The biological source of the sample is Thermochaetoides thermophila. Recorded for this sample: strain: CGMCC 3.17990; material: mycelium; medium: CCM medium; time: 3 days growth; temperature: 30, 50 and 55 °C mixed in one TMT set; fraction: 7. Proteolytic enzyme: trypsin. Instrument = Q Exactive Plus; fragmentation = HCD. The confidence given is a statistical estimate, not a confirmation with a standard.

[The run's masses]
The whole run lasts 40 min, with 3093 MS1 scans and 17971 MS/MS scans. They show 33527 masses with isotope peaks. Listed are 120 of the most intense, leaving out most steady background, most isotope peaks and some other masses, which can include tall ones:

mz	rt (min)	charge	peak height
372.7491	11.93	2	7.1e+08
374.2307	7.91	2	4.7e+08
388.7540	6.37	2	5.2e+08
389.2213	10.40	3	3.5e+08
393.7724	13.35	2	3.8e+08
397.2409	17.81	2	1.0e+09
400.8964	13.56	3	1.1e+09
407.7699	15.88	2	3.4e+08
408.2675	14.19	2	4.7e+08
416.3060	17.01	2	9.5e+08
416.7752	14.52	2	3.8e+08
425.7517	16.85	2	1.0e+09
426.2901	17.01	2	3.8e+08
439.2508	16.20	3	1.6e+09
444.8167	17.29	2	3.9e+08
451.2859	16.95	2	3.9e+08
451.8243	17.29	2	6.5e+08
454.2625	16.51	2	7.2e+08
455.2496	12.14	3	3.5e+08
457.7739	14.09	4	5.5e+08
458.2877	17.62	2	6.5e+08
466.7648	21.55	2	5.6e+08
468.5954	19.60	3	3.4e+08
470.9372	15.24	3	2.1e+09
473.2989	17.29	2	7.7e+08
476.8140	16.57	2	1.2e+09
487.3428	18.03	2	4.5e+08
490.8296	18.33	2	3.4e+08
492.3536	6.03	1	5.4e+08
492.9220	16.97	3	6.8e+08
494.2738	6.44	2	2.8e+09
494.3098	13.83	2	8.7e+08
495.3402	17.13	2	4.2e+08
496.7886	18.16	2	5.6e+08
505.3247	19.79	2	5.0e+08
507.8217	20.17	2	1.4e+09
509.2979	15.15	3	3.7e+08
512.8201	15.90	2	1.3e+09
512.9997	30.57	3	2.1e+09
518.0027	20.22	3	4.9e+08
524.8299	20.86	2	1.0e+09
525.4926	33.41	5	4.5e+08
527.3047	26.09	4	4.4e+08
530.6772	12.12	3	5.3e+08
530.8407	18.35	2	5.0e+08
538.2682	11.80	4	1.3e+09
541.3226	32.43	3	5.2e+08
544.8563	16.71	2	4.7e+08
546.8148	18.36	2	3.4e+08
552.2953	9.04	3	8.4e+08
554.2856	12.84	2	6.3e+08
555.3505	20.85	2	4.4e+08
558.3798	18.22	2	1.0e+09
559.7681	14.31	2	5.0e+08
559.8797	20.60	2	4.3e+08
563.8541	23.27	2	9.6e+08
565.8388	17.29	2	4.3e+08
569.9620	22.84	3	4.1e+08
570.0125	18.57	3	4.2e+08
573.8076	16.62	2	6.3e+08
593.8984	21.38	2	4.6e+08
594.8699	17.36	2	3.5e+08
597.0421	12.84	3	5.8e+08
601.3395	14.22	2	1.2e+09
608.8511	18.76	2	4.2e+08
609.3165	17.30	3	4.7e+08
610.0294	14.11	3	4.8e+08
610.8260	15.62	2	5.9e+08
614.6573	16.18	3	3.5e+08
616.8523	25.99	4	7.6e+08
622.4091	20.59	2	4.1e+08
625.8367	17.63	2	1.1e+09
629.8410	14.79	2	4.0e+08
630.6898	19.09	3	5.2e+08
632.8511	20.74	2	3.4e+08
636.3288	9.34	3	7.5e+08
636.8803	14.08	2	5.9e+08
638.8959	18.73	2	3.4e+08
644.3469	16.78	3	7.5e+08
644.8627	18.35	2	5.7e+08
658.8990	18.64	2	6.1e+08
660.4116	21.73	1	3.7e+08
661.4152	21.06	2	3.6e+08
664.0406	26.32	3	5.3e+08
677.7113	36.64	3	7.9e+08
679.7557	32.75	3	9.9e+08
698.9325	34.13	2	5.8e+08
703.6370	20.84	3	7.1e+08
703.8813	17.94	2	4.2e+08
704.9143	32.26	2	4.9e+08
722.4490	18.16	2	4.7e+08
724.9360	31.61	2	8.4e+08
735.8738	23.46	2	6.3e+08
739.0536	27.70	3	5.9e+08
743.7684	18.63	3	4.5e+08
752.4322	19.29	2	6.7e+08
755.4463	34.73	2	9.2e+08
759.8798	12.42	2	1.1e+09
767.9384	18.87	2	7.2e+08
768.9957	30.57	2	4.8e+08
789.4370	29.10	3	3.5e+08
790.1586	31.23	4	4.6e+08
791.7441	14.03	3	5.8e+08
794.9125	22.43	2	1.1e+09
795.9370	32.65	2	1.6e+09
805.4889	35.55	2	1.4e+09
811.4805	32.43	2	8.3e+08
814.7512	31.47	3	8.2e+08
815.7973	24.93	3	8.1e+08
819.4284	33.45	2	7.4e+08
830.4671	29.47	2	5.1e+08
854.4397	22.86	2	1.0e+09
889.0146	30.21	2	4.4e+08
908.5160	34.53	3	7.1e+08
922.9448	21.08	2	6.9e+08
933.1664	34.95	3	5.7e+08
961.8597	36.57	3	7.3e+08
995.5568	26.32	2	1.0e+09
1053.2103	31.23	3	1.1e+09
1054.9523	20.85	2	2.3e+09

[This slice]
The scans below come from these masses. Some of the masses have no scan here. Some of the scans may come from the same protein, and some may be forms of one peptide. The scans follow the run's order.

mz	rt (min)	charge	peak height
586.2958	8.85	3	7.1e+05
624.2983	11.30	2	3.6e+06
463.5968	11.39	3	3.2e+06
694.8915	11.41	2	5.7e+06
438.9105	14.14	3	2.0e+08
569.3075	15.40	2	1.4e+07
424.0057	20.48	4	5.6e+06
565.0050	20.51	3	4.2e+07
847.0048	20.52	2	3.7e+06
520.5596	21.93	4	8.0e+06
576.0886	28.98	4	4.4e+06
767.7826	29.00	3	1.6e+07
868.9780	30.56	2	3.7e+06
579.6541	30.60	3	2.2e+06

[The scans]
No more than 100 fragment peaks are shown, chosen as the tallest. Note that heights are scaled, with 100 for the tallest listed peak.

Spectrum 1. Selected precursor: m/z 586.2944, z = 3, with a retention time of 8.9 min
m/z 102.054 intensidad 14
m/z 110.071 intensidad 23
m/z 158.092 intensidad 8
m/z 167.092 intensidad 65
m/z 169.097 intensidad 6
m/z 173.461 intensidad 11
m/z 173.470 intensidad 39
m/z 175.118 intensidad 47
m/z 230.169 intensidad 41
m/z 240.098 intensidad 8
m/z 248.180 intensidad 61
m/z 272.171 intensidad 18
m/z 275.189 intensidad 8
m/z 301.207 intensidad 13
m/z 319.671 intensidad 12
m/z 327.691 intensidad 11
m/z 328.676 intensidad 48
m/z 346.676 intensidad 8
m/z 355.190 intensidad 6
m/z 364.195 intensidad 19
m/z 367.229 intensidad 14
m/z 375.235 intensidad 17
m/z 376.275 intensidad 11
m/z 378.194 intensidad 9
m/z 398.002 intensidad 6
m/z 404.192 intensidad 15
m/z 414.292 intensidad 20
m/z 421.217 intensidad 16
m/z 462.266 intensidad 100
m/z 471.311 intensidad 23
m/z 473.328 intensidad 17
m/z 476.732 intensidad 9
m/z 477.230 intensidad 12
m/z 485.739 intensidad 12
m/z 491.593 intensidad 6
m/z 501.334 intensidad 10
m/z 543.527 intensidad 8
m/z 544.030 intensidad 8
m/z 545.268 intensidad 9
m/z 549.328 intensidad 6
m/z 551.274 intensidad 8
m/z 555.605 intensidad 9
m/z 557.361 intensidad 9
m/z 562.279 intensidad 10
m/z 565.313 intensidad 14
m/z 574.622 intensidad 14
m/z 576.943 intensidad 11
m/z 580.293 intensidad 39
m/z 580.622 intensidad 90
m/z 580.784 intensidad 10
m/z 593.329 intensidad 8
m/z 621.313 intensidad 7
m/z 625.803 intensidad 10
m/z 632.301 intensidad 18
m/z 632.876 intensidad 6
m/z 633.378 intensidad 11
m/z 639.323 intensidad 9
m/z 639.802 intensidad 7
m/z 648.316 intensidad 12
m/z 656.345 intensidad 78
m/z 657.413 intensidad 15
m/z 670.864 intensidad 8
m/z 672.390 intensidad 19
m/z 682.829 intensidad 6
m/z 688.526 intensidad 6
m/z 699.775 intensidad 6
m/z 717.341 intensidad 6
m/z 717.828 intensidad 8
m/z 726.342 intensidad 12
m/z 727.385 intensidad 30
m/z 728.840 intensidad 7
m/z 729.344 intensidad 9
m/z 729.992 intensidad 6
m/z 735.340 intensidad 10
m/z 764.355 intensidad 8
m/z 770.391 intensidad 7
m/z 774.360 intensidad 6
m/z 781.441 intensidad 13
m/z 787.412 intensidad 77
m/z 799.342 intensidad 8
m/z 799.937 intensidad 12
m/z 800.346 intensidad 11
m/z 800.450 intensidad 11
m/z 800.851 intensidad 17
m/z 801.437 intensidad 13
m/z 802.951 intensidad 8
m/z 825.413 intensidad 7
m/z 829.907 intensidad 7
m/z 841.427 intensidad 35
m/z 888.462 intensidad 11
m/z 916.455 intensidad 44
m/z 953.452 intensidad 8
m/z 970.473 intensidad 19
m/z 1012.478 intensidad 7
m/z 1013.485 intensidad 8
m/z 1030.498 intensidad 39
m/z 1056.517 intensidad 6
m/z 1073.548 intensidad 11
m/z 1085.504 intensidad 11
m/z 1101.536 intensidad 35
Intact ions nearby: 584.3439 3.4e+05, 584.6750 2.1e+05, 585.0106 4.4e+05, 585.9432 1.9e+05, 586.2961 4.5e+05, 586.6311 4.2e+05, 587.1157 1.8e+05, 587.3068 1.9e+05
Suggested sequence: (+229.16)-ALGNSDENAH(+57.02)SSIR (probable, 90%)
Fragment matches: 175.118 (y1), 375.235 (y3), 462.266 (y4), 656.345 (y5), 328.676 (y5^2+), 727.385 (y6), 364.195 (y6^2+), 841.427 (y7), 421.217 (y7^2+), 970.473 (y8), 485.739 (y8^2+), 1085.504 (y9), 728.840 (y13^2+), 301.207 (b1), 414.292 (b2), 471.311 (b3), 672.390 (b5), 787.412 (b6), 916.455 (b7), 1030.498 (b8), 1101.536 (b9), 648.316 (b10^2+), 735.340 (b12^2+), 158.092 (y1-17), 639.323 (y5-17), 319.671 (y5-18^2+), 355.190 (y6-18^2+), 476.732 (y8-18^2+), 770.391 (b6-17), 639.802 (b10-17^2+), 726.342 (b12-18^2+), 888.462 (a7), 1073.548 (a9), 580.293 (precursor-18^3+), 580.622 (precursor-17^3+), 102.054 (imm. E), 110.071 (imm. H), 230.169 (whole tag), 729.344 (y13^2+ M+1)

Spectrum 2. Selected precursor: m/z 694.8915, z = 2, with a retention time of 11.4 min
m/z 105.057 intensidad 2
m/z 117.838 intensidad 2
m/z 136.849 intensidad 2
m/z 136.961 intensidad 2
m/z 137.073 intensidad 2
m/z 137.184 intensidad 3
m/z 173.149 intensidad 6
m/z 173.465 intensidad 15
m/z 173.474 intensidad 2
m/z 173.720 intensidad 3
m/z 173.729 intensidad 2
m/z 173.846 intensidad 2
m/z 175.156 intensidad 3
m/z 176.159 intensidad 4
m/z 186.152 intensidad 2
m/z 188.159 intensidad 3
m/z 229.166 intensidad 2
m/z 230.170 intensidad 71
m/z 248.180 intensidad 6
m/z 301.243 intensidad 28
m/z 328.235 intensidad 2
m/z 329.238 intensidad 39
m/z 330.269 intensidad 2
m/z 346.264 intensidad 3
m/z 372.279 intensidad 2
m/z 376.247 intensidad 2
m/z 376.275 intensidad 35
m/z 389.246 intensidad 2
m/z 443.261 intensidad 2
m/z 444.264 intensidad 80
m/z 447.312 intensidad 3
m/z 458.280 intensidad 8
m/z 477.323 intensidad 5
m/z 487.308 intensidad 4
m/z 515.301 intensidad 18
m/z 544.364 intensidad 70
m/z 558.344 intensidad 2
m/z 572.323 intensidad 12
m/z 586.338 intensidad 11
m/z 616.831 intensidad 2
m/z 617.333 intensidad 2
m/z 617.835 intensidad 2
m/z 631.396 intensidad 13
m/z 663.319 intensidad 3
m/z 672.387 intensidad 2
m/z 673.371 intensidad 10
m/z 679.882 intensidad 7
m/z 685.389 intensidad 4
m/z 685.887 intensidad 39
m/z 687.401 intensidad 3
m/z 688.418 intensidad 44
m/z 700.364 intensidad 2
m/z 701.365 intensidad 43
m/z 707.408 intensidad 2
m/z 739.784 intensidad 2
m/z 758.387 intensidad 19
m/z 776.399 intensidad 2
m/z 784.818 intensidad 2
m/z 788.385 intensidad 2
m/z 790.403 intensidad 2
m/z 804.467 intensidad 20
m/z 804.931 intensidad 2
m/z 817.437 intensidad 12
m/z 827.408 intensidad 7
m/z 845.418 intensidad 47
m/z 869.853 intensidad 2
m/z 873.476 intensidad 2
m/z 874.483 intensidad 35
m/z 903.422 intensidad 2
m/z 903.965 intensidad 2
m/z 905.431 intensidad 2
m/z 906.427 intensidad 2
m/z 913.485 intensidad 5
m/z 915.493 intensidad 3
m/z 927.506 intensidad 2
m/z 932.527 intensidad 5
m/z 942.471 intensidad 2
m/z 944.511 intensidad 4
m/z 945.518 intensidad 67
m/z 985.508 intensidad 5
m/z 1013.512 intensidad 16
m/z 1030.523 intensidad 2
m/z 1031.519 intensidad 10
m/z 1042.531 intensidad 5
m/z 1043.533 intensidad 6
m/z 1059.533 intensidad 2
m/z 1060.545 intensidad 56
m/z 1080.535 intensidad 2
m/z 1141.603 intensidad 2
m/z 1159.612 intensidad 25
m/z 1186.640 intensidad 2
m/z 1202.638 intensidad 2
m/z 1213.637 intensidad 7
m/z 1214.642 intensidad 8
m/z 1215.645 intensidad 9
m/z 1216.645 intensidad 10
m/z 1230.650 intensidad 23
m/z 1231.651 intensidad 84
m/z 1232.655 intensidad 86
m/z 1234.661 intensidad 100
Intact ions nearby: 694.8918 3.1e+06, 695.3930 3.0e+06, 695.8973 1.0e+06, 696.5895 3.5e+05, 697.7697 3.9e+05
Suggested sequence: (+229.16)-VDAGEGSPAK(+229.16) (secure, 99%)
Fragment matches: 376.275 (y1), 447.312 (y2), 544.364 (y3), 631.396 (y4), 688.418 (y5), 874.483 (y7), 945.518 (y8), 1060.545 (y9), 329.238 (b1), 444.264 (b2), 515.301 (b3), 572.323 (b4), 701.365 (b5), 758.387 (b6), 845.418 (b7), 942.471 (b8), 1013.512 (b9), 927.506 (y8-18), 1042.531 (y9-18), 827.408 (b7-18), 301.243 (a1), 487.308 (a3), 673.371 (a5), 985.508 (a9), 685.887 (precursor-18^2+), 230.170 (whole tag), 1043.533 (y9-18 M+1)
Looks chimeric with: (+229.16)-VEQPTETK(+229.16)/2 at m/z 695.40, with 458.280 (b2), 477.323 (y2), 586.338 (b3), 707.408 (y4), 804.467 (y5), 913.485 (b6), 932.527 (y6)

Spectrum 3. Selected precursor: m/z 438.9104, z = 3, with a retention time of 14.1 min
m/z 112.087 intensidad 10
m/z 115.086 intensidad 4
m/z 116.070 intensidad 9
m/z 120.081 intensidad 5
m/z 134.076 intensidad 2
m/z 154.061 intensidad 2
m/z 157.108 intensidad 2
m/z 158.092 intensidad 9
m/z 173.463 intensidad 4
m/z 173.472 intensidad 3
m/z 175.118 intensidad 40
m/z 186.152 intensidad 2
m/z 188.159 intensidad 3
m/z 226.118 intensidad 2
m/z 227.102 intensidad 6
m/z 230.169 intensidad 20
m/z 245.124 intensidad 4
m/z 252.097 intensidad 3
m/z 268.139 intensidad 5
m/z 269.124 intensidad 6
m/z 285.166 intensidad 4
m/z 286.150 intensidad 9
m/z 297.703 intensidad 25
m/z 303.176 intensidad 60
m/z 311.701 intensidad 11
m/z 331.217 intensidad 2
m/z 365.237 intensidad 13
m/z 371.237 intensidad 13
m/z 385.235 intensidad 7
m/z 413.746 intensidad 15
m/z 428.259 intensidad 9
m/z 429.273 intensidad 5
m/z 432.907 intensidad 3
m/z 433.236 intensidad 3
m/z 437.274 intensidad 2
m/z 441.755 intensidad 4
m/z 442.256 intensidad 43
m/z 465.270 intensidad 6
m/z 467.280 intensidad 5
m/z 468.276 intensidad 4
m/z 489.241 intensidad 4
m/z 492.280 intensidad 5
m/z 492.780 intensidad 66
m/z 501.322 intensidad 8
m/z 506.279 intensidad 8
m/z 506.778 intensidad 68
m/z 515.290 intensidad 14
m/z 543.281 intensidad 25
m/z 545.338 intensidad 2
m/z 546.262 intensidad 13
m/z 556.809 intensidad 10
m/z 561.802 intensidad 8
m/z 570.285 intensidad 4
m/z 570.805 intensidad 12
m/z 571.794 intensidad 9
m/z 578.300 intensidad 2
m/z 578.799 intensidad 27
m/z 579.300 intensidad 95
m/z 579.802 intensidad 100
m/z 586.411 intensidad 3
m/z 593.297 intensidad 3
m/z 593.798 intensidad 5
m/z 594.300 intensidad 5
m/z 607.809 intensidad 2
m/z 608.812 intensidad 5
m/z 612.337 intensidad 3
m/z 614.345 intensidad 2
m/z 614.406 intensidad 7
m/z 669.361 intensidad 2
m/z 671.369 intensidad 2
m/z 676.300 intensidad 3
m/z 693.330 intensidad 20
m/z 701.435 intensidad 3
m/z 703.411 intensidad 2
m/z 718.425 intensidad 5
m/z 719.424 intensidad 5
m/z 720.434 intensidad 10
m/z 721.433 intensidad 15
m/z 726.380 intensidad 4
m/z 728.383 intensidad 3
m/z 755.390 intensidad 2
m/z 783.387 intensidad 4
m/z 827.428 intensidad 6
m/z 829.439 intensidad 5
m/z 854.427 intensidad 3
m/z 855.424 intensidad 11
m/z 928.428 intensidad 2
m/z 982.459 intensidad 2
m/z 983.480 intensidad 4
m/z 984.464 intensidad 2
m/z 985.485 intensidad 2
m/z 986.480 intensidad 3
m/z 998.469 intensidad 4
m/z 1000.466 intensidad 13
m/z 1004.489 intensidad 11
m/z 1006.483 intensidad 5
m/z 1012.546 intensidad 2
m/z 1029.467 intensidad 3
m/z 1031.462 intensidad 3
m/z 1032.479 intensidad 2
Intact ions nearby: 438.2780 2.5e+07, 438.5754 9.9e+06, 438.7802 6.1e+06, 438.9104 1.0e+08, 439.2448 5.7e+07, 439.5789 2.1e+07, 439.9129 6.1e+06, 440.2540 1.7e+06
Suggested sequence: none found

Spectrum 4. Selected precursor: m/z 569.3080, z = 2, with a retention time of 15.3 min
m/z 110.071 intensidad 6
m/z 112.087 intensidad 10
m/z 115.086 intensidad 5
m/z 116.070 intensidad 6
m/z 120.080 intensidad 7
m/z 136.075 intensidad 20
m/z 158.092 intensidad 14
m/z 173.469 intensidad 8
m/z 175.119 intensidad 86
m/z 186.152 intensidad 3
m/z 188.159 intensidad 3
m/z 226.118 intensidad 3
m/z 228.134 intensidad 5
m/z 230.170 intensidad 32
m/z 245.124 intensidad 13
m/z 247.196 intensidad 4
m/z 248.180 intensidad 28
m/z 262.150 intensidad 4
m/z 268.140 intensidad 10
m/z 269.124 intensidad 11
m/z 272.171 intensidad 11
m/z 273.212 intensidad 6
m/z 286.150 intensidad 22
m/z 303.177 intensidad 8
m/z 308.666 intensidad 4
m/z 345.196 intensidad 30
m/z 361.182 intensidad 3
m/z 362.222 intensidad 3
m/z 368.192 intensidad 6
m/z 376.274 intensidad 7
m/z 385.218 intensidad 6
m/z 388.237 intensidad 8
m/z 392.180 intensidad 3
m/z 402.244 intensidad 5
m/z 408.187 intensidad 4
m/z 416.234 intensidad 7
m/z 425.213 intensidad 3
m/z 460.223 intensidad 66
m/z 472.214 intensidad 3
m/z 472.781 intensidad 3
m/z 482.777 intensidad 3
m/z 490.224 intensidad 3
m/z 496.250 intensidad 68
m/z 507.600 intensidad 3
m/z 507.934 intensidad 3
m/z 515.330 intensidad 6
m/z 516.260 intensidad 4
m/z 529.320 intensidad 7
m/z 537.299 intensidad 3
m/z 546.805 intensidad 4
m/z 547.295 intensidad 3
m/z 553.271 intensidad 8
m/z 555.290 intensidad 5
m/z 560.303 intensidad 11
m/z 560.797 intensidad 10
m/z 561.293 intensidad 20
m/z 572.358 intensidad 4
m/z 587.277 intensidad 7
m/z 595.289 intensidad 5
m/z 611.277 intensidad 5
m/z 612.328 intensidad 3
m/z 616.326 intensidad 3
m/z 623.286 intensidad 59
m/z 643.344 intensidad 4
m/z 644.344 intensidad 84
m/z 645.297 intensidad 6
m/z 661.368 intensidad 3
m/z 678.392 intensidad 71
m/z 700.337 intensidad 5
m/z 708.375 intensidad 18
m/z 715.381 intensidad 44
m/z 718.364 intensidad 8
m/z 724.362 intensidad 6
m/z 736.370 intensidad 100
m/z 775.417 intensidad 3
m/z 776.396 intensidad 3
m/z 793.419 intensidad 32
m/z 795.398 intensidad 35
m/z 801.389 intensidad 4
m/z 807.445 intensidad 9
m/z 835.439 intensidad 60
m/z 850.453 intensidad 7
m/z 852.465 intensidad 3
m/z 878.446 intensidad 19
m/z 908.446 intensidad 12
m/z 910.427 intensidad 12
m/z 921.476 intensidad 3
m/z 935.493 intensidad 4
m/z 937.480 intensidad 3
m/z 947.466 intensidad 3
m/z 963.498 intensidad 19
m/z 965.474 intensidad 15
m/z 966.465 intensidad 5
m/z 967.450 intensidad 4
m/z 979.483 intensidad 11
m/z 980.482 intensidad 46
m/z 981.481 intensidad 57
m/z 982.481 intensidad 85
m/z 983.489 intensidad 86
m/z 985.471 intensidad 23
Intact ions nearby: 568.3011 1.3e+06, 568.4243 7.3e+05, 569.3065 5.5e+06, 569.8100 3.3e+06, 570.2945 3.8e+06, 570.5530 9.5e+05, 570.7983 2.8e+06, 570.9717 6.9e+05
Suggested sequence: (+229.16)-DDYLVQR (secure, 99%)
Fragment matches: 175.119 (y1), 303.177 (y2), 402.244 (y3), 515.330 (y4), 678.392 (y5), 793.419 (y6), 345.196 (b1), 460.223 (b2), 623.286 (b3), 736.370 (b4), 835.439 (b5), 963.498 (b6), 158.092 (y1-17), 286.150 (y2-17), 385.218 (y3-17), 661.368 (y5-17), 776.396 (y6-17), 718.364 (b4-18), 595.289 (a3), 708.375 (a4), 807.445 (a5), 560.303 (precursor-18^2+), 560.797 (precursor-17^2+), 392.180 (internal DYL), 112.087 (imm. R-17), 136.075 (imm. Y), 230.170 (whole tag)

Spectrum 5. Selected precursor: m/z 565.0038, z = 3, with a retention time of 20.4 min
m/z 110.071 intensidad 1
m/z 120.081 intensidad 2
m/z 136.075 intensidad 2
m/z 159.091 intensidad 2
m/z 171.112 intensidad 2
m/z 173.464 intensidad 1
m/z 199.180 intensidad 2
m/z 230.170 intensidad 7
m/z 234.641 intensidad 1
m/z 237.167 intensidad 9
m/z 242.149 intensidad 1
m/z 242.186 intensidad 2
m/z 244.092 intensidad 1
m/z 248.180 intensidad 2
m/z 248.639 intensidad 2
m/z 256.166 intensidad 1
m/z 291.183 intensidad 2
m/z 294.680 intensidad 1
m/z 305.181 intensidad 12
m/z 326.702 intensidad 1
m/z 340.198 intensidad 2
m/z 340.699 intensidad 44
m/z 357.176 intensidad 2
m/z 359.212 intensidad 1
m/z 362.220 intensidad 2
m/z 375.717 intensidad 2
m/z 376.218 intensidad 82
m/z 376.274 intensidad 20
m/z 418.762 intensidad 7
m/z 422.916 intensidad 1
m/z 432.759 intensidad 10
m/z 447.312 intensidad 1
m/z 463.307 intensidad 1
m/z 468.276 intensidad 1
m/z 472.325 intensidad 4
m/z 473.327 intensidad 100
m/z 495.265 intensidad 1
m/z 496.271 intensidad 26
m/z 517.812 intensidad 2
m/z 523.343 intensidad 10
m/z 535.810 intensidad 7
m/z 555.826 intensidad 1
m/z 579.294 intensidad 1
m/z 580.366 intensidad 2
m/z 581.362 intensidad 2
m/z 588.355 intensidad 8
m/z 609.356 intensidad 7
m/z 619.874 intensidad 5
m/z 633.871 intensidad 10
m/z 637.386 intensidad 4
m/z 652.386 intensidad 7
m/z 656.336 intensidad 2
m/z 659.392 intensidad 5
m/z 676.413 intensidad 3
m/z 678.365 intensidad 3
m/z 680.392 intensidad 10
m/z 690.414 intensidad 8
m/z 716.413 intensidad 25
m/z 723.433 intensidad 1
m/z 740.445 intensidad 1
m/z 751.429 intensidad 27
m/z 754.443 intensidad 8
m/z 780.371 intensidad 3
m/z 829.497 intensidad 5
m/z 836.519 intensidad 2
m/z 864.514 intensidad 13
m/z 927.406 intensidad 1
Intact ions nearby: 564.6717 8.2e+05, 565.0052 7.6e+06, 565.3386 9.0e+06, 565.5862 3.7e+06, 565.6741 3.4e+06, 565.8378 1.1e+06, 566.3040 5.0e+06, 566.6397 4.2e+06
Suggested sequence: (+229.16)-EHIAALIGADPK(+229.16) (secure, 99%)
Fragment matches: 376.274 (y1), 473.327 (y2), 237.167 (y2^2+), 588.355 (y3), 294.680 (y3^2+), 659.392 (y4), 716.413 (y5), 829.497 (y6), 362.220 (y9^3+), 359.212 (b1), 496.271 (b2), 248.639 (b2^2+), 609.356 (b3), 305.181 (b3^2+), 680.392 (b4), 340.699 (b4^2+), 751.429 (b5), 376.218 (b5^2+), 864.514 (b6), 432.759 (b6^2+), 517.812 (b8^2+), 468.276 (a2), 581.362 (a3), 723.433 (a5), 836.519 (a6), 171.112 (internal IG), 242.149 (internal IGA), 244.092 (internal GAD), 256.166 (internal IAA), 357.176 (internal IGAD), 110.071 (imm. H), 230.170 (whole tag)

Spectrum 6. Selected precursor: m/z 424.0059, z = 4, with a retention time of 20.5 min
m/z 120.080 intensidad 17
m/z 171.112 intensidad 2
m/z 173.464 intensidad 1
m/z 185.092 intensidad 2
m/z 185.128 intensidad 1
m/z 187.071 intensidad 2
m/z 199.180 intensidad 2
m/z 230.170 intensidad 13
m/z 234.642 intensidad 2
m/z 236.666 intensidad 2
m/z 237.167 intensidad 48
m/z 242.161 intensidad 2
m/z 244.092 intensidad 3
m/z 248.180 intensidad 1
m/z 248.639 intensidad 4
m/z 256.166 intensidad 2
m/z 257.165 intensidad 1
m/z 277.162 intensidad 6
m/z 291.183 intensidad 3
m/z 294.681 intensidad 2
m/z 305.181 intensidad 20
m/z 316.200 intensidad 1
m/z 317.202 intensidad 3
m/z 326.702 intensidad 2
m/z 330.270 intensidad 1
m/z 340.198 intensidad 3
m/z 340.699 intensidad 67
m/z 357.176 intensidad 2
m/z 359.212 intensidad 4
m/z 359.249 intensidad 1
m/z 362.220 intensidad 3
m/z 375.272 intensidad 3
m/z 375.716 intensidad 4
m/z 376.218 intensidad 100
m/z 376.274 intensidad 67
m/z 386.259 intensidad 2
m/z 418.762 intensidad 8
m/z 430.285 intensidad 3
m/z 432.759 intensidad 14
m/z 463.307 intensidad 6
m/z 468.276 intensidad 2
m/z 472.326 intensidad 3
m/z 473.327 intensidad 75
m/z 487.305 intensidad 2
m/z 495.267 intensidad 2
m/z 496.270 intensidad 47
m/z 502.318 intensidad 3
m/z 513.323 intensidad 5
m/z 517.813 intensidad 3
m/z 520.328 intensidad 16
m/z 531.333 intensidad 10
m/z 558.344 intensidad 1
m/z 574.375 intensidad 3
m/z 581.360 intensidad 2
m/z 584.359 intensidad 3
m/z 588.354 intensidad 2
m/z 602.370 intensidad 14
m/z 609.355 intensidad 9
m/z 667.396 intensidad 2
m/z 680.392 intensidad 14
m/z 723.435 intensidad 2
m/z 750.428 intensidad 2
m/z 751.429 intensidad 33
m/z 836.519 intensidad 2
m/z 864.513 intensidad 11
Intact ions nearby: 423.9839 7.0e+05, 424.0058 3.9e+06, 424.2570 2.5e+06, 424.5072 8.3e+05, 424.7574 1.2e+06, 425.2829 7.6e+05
Same neutral mass as scan 5, at another charge and at about the same time. The peaks in common include scan 5's b6, b6^2+, b8^2+, y1, y2, y2^2+, y3 and y3^2+.
Suggested sequence: (+229.16)-EHIAALIGADPK(+229.16) (secure, 99%)
Fragment matches: 376.274 (y1), 473.327 (y2), 237.167 (y2^2+), 588.354 (y3), 294.681 (y3^2+), 359.212 (b1), 496.270 (b2), 248.639 (b2^2+), 609.355 (b3), 305.181 (b3^2+), 680.392 (b4), 340.699 (b4^2+), 751.429 (b5), 376.218 (b5^2+), 864.513 (b6), 432.759 (b6^2+), 517.813 (b8^2+), 359.249 (y1-17), 468.276 (a2), 581.360 (a3), 723.435 (a5), 836.519 (a6), 171.112 (internal IG), 185.128 (internal IA), 187.071 (internal AD), 244.092 (internal GAD), 256.166 (internal IAA), 357.176 (internal IGAD), 230.170 (whole tag)

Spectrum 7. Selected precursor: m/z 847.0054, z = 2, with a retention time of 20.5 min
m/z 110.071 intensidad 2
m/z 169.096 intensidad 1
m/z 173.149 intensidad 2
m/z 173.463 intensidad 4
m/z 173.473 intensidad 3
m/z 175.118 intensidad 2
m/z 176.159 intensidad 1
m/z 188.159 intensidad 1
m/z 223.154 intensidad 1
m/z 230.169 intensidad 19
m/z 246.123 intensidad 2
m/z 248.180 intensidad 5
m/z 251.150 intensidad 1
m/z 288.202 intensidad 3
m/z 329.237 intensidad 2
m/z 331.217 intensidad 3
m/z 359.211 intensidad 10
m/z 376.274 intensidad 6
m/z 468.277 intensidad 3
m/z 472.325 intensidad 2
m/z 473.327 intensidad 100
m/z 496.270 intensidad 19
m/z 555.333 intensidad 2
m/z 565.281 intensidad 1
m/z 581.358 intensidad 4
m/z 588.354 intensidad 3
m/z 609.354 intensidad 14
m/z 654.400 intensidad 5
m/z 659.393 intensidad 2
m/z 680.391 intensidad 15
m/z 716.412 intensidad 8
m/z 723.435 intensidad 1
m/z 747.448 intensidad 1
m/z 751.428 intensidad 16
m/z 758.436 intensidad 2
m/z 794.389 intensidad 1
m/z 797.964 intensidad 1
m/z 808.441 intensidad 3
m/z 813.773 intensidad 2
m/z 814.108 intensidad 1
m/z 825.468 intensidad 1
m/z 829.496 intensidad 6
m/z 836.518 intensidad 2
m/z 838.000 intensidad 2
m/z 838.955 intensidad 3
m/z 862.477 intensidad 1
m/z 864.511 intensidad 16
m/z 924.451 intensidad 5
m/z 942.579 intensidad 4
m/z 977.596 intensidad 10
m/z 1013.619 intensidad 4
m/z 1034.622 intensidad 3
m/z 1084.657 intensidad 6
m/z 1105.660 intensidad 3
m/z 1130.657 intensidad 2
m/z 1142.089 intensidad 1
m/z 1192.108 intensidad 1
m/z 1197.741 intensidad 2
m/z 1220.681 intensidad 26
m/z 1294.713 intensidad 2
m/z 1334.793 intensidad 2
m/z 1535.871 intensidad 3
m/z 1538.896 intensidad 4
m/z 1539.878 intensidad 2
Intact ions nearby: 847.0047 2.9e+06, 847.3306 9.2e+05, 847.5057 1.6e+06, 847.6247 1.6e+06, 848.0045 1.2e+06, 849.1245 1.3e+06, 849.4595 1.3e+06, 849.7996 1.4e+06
Same neutral mass as scan 6, in a different charge state and at about the same time. The peaks in common include scan 6's b2, b3, b4, b5, b6, y1, y2 and y3.
Suggested sequence: (+229.16)-EHIAALIGADPK(+229.16) (secure, 99%)
Fragment matches: 376.274 (y1), 473.327 (y2), 588.354 (y3), 659.393 (y4), 716.412 (y5), 829.496 (y6), 942.579 (y7), 1013.619 (y8), 1084.657 (y9), 1197.741 (y10), 1334.793 (y11), 359.211 (b1), 496.270 (b2), 609.354 (b3), 680.391 (b4), 751.428 (b5), 864.511 (b6), 977.596 (b7), 1034.622 (b8), 1105.660 (b9), 1220.681 (b10), 331.217 (a1), 468.277 (a2), 581.358 (a3), 723.435 (a5), 836.518 (a6), 838.000 (precursor-18^2+), 223.154 (internal HI-28), 251.150 (internal HI), 110.071 (imm. H), 230.169 (whole tag)

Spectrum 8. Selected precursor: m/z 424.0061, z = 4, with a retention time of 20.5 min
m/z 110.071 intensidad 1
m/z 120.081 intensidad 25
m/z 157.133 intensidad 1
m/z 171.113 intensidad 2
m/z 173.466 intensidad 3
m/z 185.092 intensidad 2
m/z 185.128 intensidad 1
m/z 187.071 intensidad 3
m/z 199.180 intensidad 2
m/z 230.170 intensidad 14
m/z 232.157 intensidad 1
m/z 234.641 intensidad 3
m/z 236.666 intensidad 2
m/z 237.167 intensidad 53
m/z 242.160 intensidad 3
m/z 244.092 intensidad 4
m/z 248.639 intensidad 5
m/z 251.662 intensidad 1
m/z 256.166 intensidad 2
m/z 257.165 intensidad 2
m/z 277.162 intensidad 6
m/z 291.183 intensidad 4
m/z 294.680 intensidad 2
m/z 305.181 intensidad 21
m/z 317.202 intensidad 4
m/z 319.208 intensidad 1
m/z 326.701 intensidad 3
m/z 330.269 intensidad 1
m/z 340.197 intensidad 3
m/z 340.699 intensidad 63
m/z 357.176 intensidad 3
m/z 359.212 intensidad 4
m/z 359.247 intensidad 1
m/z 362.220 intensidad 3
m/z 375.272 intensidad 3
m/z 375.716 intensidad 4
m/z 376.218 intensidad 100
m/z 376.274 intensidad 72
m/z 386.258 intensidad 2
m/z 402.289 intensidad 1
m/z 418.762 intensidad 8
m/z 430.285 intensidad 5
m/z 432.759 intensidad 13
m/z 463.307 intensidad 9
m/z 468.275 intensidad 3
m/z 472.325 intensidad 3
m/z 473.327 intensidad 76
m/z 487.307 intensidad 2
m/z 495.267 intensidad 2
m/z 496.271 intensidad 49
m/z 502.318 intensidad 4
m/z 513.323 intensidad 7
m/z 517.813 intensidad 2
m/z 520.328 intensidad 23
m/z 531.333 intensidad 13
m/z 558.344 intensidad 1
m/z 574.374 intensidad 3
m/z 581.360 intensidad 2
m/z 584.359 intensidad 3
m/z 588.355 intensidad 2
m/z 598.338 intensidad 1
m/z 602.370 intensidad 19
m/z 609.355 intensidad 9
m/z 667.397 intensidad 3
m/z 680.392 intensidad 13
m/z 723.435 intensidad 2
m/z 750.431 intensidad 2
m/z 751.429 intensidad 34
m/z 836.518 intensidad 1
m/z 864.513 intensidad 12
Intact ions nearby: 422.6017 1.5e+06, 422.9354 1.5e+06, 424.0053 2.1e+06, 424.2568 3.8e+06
The same precursor as scan 6 and at about the same time. The peaks in common include that scan's b6, b6^2+, b8^2+, y1, y2, y2^2+, y3 and y3^2+.
Suggested sequence: (+229.16)-EHIAALIGADPK(+229.16) (secure, 99%)
Fragment matches: 376.274 (y1), 473.327 (y2), 237.167 (y2^2+), 588.355 (y3), 294.680 (y3^2+), 359.212 (b1), 496.271 (b2), 248.639 (b2^2+), 609.355 (b3), 305.181 (b3^2+), 680.392 (b4), 340.699 (b4^2+), 751.429 (b5), 376.218 (b5^2+), 864.513 (b6), 432.759 (b6^2+), 517.813 (b8^2+), 359.247 (y1-17), 468.275 (a2), 581.360 (a3), 723.435 (a5), 836.518 (a6), 157.133 (internal IA-28), 171.113 (internal IG), 185.128 (internal IA), 187.071 (internal AD), 244.092 (internal GAD), 256.166 (internal IAA), 357.176 (internal IGAD), 110.071 (imm. H), 230.170 (whole tag)

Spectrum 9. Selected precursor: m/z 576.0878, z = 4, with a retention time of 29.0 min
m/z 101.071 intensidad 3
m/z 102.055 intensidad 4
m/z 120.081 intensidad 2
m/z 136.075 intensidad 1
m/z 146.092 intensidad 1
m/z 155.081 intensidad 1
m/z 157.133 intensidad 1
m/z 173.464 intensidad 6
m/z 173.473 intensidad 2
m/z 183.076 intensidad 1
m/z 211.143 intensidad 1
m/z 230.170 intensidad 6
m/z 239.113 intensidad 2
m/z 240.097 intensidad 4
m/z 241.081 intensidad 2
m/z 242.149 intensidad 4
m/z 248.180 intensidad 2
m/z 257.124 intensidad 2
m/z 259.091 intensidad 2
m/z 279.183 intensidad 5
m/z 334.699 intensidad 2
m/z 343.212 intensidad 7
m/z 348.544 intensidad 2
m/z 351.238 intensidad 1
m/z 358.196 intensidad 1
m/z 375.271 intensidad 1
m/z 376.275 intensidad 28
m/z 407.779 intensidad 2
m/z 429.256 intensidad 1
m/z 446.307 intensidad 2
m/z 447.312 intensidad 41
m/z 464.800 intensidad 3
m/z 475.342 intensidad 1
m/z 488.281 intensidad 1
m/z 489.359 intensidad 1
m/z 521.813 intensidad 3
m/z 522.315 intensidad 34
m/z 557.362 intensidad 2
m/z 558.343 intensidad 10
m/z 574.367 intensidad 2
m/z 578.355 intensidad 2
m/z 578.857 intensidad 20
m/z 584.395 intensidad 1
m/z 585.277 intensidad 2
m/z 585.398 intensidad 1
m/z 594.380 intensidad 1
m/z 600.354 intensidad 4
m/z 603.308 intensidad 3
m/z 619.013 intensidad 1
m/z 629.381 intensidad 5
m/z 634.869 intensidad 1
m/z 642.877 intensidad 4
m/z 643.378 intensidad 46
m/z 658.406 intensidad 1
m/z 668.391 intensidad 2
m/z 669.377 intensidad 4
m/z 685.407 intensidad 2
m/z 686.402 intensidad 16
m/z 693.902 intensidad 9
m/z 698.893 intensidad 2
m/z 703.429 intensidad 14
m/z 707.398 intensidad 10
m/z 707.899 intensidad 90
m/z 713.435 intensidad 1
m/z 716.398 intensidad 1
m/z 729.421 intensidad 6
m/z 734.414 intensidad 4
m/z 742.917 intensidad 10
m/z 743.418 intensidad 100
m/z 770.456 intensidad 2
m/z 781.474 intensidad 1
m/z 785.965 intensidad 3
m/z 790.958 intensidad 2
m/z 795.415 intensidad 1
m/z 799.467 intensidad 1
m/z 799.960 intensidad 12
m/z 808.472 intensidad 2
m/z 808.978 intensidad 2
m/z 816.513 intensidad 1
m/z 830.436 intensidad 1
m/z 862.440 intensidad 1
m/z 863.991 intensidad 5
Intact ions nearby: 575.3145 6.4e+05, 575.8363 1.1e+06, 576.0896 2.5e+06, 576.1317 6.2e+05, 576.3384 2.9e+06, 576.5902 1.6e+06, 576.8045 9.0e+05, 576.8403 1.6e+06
Suggested sequence: (+229.16)-NK(+229.16)LNDLEEALQQAK(+229.16) (secure, 99%)
Fragment matches: 376.275 (y1), 447.312 (y2), 703.429 (y4), 816.513 (y5), 351.238 (b2^2+), 407.779 (b3^2+), 464.800 (b4^2+), 522.315 (b5^2+), 578.857 (b6^2+), 643.378 (b7^2+), 707.899 (b8^2+), 743.418 (b9^2+), 799.960 (b10^2+), 863.991 (b11^2+), 557.362 (y3-18), 558.343 (y3-17), 686.402 (y4-17), 634.869 (b7-17^2+), 698.893 (b8-18^2+), 734.414 (b9-18^2+), 790.958 (b10-18^2+), 241.081 (internal EE-18), 242.149 (internal LQ), 257.124 (internal QQ), 259.091 (internal EE), 101.071 (imm. Q), 102.055 (imm. E), 230.170 (whole tag)
Looks chimeric with: (+229.16)-LEQLGENLDALER/3 at m/z 576.98, with 488.281 (y4), 600.354 (b3), 603.308 (y5), 713.435 (b4), 770.456 (b5), 830.436 (y7)

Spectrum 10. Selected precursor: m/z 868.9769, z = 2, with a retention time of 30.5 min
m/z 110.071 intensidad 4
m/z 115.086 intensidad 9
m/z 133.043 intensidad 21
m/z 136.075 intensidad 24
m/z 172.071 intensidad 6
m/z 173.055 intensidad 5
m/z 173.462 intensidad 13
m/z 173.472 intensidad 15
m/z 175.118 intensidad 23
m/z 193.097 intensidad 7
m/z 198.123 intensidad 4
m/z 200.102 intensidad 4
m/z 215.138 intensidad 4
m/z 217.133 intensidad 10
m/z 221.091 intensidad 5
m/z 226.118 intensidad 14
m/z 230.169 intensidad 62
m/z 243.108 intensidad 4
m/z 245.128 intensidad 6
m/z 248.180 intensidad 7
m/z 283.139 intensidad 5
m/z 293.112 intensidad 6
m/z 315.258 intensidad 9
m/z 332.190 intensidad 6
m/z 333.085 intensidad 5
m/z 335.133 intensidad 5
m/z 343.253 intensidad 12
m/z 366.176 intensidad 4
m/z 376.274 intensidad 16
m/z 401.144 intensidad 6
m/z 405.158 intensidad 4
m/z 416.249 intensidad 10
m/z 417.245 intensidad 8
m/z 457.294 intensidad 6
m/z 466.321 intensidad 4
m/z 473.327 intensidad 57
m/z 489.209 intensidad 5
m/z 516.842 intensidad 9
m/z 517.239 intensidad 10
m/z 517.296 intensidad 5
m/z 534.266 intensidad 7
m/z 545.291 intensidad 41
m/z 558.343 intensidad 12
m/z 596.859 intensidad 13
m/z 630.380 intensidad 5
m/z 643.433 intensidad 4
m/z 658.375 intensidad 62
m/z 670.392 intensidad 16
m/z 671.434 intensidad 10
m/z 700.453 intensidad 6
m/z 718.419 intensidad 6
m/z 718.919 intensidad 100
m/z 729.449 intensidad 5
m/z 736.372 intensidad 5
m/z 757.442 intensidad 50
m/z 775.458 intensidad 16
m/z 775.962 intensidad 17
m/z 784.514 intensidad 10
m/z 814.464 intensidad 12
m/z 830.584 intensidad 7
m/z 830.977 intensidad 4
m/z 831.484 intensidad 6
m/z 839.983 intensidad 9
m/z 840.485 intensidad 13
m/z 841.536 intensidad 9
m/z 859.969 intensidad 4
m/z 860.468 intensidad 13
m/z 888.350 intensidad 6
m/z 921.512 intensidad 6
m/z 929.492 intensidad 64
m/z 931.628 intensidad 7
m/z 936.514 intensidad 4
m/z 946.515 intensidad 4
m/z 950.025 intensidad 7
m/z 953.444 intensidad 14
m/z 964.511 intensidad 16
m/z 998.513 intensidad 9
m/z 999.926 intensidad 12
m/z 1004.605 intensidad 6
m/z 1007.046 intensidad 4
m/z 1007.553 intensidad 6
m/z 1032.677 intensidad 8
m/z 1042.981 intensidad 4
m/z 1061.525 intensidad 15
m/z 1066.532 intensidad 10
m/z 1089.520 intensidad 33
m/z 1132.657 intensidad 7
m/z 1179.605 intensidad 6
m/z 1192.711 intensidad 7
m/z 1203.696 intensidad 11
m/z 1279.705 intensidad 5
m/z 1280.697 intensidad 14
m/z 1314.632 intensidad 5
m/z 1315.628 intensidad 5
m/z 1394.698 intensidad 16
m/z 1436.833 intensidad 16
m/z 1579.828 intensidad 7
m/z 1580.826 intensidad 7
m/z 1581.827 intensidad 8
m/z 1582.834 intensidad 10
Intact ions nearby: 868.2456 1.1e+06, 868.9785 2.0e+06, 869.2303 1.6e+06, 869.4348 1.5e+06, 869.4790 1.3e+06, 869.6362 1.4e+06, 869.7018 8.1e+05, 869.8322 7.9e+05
Suggested sequence: (+229.16)-INTLLGYQAPFDR (secure, 99%)
Fragment matches: 175.118 (y1), 534.266 (y4), 953.444 (y8), 1066.532 (y9), 1179.605 (y10), 1394.698 (y12), 343.253 (b1), 457.294 (b2), 558.343 (b3), 671.434 (b4), 784.514 (b5), 841.536 (b6), 1004.605 (b7), 1132.657 (b8), 1203.696 (b9), 517.239 (y4-17), 315.258 (a1), 643.433 (a4), 859.969 (precursor-18^2+), 860.468 (precursor-17^2+), 136.075 (imm. Y), 230.169 (whole tag)

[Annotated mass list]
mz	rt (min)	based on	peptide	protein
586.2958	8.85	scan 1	(+229.16)-ALGNSDENAH(+57.02)SSIR	cysteine desulfurase (G0SDB9)
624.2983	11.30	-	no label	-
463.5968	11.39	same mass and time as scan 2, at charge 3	(+229.16)-VDAGEGSPAK(+229.16)	FAD dependent oxidoreductase domain-containing protein (G0SDC2)
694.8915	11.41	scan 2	(+229.16)-VDAGEGSPAK(+229.16)	FAD dependent oxidoreductase domain-containing protein (G0SDC2)
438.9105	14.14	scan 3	no label	-
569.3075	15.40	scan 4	(+229.16)-DDYLVQR	FAD dependent oxidoreductase domain-containing protein (G0SDC2)
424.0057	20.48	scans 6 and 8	(+229.16)-EHIAALIGADPK(+229.16)	cysteine desulfurase (G0SDB9)
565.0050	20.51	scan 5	(+229.16)-EHIAALIGADPK(+229.16)	cysteine desulfurase (G0SDB9)
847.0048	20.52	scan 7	(+229.16)-EHIAALIGADPK(+229.16)	cysteine desulfurase (G0SDB9)
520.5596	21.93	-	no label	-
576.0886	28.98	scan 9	(+229.16)-NK(+229.16)LNDLEEALQQAK(+229.16)	KRT2 of Homo sapiens (or a close relative), a contaminant
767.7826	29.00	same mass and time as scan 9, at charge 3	(+229.16)-NK(+229.16)LNDLEEALQQAK(+229.16)	KRT2 of Homo sapiens (or a close relative), a contaminant
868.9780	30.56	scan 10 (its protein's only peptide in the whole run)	(+229.16)-INTLLGYQAPFDR	CTHT_0020930_2 (rests on one peptide)
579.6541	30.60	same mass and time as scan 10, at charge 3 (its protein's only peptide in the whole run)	(+229.16)-INTLLGYQAPFDR	CTHT_0020930_2 (rests on one peptide)

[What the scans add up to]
- Scans 1, 5, 6, 7 and 8: 2 peptides of cysteine desulfurase (CTHT_0051230, G0SDB9, Chaetomium thermophilum). These scans cover residues 173-184 and 460-473 of its 523 residues.
- Scans 2 and 4: 2 peptides of FAD dependent oxidoreductase domain-containing protein (CTHT_0051260, G0SDC2, Chaetomium thermophilum). These scans cover residues 310-319 and 341-347 of its 531 residues.